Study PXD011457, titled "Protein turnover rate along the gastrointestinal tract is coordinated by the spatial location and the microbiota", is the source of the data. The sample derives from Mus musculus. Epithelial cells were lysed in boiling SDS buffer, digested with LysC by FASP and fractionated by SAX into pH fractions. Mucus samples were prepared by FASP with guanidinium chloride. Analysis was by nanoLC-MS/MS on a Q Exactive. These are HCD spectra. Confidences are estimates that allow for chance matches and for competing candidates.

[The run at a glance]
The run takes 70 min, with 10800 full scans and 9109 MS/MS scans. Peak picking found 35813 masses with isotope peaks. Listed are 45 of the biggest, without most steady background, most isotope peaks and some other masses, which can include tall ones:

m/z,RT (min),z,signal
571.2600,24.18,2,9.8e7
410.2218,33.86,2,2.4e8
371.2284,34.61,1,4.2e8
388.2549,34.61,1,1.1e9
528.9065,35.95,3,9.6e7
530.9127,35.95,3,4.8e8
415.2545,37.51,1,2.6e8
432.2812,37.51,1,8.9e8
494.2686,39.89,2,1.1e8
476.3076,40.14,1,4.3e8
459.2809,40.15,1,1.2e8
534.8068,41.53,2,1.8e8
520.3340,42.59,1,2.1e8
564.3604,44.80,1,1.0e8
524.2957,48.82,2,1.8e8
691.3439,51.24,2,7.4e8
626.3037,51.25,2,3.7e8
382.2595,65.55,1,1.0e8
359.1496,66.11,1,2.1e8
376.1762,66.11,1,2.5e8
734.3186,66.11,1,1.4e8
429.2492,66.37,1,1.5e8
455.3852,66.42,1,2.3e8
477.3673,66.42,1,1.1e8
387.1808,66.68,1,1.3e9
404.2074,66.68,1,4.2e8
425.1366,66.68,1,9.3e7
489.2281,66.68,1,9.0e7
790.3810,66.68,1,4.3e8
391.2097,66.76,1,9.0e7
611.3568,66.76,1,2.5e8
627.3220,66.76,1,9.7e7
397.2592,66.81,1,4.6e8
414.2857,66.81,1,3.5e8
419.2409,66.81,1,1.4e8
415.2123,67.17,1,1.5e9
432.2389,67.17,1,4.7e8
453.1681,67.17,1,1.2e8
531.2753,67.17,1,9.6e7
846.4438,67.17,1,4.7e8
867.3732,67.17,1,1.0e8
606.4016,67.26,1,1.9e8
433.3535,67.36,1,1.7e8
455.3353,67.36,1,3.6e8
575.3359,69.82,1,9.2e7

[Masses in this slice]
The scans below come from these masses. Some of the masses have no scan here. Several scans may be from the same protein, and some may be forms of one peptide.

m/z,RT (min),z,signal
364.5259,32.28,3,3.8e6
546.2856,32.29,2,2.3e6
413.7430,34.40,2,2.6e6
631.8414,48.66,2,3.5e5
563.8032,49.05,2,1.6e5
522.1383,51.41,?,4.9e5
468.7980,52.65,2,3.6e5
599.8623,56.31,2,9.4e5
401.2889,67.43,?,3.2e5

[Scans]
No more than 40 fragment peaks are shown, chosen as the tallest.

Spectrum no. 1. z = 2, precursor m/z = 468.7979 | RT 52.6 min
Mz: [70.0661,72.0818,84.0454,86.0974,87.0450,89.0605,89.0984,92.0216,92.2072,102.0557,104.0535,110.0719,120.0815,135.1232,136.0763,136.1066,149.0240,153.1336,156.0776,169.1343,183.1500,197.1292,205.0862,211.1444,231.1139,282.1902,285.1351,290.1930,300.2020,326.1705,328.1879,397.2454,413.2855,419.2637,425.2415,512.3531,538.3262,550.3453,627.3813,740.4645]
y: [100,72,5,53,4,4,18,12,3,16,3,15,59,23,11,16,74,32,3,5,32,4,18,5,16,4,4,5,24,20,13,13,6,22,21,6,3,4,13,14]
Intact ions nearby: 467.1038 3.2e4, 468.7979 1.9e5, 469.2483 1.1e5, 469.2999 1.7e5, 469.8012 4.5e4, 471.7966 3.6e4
Proposed peptides:
- VPLDVIFK(+6.02) (confidence 99%)
Peak annotations: y1 = 153.1336 | y2 = 300.2020 | y3 = 413.2855 | y4 = 512.3531 | y5 = 627.3813 | y6 = 740.4645 | y7++ = 419.2637 | b2 = 197.1292 | b4 = 425.2415 | y1-H2O = 135.1232 | y1-NH3 = 136.1066 | y2-H2O = 282.1902 | a2 = 169.1343 | a4 = 397.2454 | int PL-CO = 183.1500 | int PL = 211.1444 | int PLD = 326.1705 | int LDV = 328.1879 | int PLDVI = 538.3262 | imm(P) = 70.0661 | imm(V) = 72.0818 | imm(L/I) = 86.0974 | imm(F) = 120.0815

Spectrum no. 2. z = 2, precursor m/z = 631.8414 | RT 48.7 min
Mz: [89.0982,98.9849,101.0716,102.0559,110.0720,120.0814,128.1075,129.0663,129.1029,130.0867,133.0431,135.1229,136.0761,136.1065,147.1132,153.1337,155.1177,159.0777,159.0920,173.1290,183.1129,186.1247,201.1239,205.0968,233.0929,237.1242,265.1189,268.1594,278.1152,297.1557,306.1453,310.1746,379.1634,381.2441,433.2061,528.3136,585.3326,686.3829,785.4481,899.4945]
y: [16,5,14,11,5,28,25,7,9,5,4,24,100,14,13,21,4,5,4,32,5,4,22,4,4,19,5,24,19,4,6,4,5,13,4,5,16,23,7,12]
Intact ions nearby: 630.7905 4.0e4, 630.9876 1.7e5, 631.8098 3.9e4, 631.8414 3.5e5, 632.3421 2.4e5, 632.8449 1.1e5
Proposed peptides:
- VTYNVTGFIDK(+6.02) (confidence 99%)
Peak annotations: y1 = 153.1337 | y2 = 268.1594 | y3 = 381.2441 | y4 = 528.3136 | y5 = 585.3326 | y6 = 686.3829 | y7 = 785.4481 | y8 = 899.4945 | b2 = 201.1239 | y1-H2O = 135.1229 | y1-NH3 = 136.1065 | b2-H2O = 183.1129 | a2 = 173.1290 | int TG = 159.0777 | int GF = 205.0968 | int TY-CO = 237.1242 | int TY = 265.1189 | int YN = 278.1152 | int TGF = 306.1453 | int TYN = 379.1634 | int GFID = 433.2061 | imm(F) = 120.0814 | imm(Y) = 136.0761

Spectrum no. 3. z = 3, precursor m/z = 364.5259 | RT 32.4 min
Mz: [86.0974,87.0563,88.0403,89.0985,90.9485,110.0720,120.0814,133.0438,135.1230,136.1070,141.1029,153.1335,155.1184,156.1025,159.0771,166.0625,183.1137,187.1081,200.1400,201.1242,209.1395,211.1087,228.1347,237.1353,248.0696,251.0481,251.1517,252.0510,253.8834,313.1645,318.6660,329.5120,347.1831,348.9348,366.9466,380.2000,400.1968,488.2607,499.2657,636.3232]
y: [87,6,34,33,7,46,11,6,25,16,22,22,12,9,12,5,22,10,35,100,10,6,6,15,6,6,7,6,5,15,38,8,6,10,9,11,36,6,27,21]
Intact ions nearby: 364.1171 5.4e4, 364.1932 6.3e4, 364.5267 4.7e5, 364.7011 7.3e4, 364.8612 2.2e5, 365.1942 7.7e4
Proposed peptides:
- DLNIHVSC(+57.02)K(+6.02) (confidence 99%)
Peak annotations: y1 = 153.1335 | y2 = 313.1645 | y3 = 400.1968 | y4 = 499.2657 | y5 = 636.3232 | y5++ = 318.6660 | y1-H2O = 135.1230 | y1-NH3 = 136.1070 | b2-H2O = 211.1087 | a1 = 88.0403 | a2 = 201.1242 | int VS = 187.1081 | int LN-CO = 200.1400 | int HV-CO = 209.1395 | int LN = 228.1347 | int HV = 237.1353 | int SC(+57.02) = 248.0696 | int IH = 251.1517 | imm(L/I) = 86.0974 | imm(N) = 87.0563 | imm(H) = 110.0720 | imm(C(cam)) = 133.0438

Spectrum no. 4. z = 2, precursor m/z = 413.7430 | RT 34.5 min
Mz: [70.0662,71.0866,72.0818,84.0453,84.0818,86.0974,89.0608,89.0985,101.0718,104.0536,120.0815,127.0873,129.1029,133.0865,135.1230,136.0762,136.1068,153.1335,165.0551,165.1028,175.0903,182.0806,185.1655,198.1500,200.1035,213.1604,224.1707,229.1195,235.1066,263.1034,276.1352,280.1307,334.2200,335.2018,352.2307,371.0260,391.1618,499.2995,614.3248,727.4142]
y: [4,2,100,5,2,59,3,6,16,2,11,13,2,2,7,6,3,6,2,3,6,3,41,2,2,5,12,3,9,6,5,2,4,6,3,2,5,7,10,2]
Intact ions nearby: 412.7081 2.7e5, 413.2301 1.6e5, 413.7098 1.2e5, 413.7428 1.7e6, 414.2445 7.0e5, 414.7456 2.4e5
Proposed peptides:
- VLDFQAK(+6.02) (confidence 99%)
Peak annotations: y1 = 153.1335 | y2 = 224.1707 | y3 = 352.2307 | y4 = 499.2995 | y5 = 614.3248 | y6 = 727.4142 | b2 = 213.1604 | y1-H2O = 135.1230 | y1-NH3 = 136.1068 | y3-H2O = 334.2200 | y3-NH3 = 335.2018 | a2 = 185.1655 | int QA = 200.1035 | int LD = 229.1195 | int DF-CO = 235.1066 | int DF = 263.1034 | int FQ = 276.1352 | int DFQ = 391.1618 | imm(V) = 72.0818 | imm(Q-NH3) = 84.0453 | imm(L/I) = 86.0974 | imm(Q) = 101.0718 | imm(F) = 120.0815

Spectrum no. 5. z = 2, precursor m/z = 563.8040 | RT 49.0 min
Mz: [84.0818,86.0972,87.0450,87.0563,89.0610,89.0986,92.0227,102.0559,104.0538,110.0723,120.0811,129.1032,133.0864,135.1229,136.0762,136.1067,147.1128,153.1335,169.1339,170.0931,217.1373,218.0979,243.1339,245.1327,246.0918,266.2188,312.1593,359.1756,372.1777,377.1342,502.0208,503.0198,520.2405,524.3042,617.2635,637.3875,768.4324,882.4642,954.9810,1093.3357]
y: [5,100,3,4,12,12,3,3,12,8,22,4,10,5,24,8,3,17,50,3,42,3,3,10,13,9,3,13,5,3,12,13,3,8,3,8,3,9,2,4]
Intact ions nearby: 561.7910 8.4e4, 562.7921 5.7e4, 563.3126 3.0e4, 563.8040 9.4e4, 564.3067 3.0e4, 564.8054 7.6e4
Proposed peptides:
- IMNMIEEIK(+6.02) (confidence 99%)
Peak annotations: y1 = 153.1335 | y2 = 266.2188 | y4 = 524.3042 | y5 = 637.3875 | y6 = 768.4324 | y7 = 882.4642 | b2 = 245.1327 | b3 = 359.1756 | y1-H2O = 135.1229 | y1-NH3 = 136.1067 | a2 = 217.1373 | int MN-CO = 218.0979 | int IE = 243.1339 | int MN = 246.0918 | int IEE = 372.1777 | int MNM = 377.1342 | imm(L/I) = 86.0972 | imm(N) = 87.0563 | imm(E) = 102.0559 | imm(M) = 104.0538

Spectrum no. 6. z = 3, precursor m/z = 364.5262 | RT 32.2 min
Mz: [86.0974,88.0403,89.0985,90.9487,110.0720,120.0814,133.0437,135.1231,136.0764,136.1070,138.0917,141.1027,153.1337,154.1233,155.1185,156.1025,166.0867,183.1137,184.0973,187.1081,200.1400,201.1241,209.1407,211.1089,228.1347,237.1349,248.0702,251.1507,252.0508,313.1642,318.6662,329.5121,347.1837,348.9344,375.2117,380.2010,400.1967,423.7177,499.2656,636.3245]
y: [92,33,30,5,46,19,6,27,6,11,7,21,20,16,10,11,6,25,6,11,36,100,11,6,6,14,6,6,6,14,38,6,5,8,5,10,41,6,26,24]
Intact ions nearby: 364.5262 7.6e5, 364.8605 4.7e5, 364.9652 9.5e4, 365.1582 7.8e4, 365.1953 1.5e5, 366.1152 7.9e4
The same precursor as scan 3 and at about the same time. Recurring here: that scan's y1, y2, y3, y4, y5 and y5++.
Proposed peptides:
- DLNIHVSC(+57.02)K(+6.02) (confidence 99%)
Peak annotations: y1 = 153.1337 | y2 = 313.1642 | y3 = 400.1967 | y4 = 499.2656 | y5 = 636.3245 | y5++ = 318.6662 | y6++ = 375.2117 | y1-H2O = 135.1231 | y1-NH3 = 136.1070 | y7-NH3++ = 423.7177 | b2-H2O = 211.1089 | a1 = 88.0403 | a2 = 201.1241 | int VS = 187.1081 | int LN-CO = 200.1400 | int HV-CO = 209.1407 | int LN = 228.1347 | int HV = 237.1349 | int SC(+57.02) = 248.0702 | int IH = 251.1507 | imm(L/I) = 86.0974 | imm(H) = 110.0720 | imm(C(cam)) = 133.0437

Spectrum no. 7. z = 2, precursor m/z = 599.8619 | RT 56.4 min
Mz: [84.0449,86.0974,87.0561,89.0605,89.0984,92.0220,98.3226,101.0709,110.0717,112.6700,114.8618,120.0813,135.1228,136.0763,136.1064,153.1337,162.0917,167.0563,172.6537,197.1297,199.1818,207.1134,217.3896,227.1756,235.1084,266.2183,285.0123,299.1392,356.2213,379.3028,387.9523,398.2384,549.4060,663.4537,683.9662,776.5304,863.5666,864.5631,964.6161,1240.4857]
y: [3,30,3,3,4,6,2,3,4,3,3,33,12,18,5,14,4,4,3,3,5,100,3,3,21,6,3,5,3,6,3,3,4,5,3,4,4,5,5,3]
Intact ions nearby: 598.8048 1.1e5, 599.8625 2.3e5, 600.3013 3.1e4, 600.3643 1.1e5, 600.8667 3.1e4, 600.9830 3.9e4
Proposed peptides:
- SFTSLNGLLLK(+6.02) (confidence 99%)
Peak annotations: y1 = 153.1337 | y2 = 266.2183 | y3 = 379.3028 | y5 = 549.4060 | y6 = 663.4537 | y7 = 776.5304 | y8 = 863.5666 | y9 = 964.6161 | b2 = 235.1084 | y1-H2O = 135.1228 | y1-NH3 = 136.1064 | a2 = 207.1134 | int LL-CO = 199.1818 | int LL = 227.1756 | int LNGL = 398.2384 | imm(L/I) = 86.0974 | imm(N) = 87.0561 | imm(F) = 120.0813

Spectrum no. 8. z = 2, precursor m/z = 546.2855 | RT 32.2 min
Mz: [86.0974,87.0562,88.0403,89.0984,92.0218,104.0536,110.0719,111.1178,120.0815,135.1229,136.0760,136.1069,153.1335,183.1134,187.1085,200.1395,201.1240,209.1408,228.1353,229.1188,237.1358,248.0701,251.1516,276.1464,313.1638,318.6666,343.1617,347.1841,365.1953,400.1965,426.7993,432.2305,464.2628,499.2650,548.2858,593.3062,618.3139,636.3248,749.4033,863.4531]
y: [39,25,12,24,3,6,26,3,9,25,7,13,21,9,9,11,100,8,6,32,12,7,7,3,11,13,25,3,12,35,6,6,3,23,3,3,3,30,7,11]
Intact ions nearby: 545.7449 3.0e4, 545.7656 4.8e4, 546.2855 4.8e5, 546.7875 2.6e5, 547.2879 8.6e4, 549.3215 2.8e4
Same neutral mass as scan 6, at another charge and at about the same time. Shared peaks include scan 6's y1, y2, y3, y4, y5 and y5++.
Proposed peptides:
- DLNIHVSC(+57.02)K(+6.02) (confidence 99%)
Peak annotations: y1 = 153.1335 | y2 = 313.1638 | y3 = 400.1965 | y4 = 499.2650 | y5 = 636.3248 | y5++ = 318.6666 | y6 = 749.4033 | y7 = 863.4531 | y7++ = 432.2305 | b2 = 229.1188 | b3 = 343.1617 | b5 = 593.3062 | y1-H2O = 135.1229 | y1-NH3 = 136.1069 | y5-H2O = 618.3139 | a1 = 88.0403 | a2 = 201.1240 | int VS = 187.1085 | int LN-CO = 200.1395 | int HV-CO = 209.1408 | int LN = 228.1353 | int HV = 237.1358 | int SC(+57.02) = 248.0701 | int IH = 251.1516 | int NIH = 365.1953 | int NIHV = 464.2628 | imm(L/I) = 86.0974 | imm(N) = 87.0562 | imm(H) = 110.0719

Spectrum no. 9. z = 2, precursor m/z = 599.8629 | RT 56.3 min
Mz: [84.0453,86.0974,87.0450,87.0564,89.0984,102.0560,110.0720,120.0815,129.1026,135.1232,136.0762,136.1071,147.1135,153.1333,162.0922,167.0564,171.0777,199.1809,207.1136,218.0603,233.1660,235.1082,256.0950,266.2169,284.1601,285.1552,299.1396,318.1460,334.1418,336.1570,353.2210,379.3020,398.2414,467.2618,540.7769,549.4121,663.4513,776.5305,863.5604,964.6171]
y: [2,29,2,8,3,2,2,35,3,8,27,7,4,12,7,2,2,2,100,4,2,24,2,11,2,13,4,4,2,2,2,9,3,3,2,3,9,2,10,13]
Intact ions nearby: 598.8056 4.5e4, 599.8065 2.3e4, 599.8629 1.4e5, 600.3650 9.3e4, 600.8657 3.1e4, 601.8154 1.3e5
The same precursor as scan 7 and at about the same time. Shared peaks include scan 7's y1, y2, y3, y5, y6, y7, y8 and y9.
Proposed peptides:
- SFTSLNGLLLK(+6.02) (confidence 99%)
Peak annotations: y1 = 153.1333 | y2 = 266.2169 | y3 = 379.3020 | y5 = 549.4121 | y6 = 663.4513 | y7 = 776.5305 | y8 = 863.5604 | y9 = 964.6171 | b2 = 235.1082 | b3 = 336.1570 | y1-H2O = 135.1232 | y1-NH3 = 136.1071 | b3-H2O = 318.1460 | a2 = 207.1136 | int LNG = 285.1552 | int LNGL = 398.2414 | imm(L/I) = 86.0974 | imm(N) = 87.0564 | imm(F) = 120.0815

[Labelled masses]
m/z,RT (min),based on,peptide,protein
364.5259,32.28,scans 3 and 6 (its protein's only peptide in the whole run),DLNIHVSC(+57.02)K(+6.02),Dmbt1 (rests on one peptide)
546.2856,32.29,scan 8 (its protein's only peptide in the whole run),DLNIHVSC(+57.02)K(+6.02),Dmbt1 (rests on one peptide)
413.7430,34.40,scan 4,VLDFQAK(+6.02),Bpifa2
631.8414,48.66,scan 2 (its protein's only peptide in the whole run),VTYNVTGFIDK(+6.02),Myo1a (rests on one peptide)
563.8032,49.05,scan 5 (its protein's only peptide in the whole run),IMNMIEEIK(+6.02),Baiap2l1 (rests on one peptide)
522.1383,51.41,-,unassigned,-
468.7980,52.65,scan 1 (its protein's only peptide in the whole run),VPLDVIFK(+6.02),Lamp2 (rests on one peptide)
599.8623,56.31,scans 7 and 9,SFTSLNGLLLK(+6.02),Bpifa2
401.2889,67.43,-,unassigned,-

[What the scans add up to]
- Scans 4, 7 and 9: 2 peptides of BPI fold-containing family A member 2 (Bpifa2, P07743). These scans cover residues 80-90 and 96-102 of its 235 residues.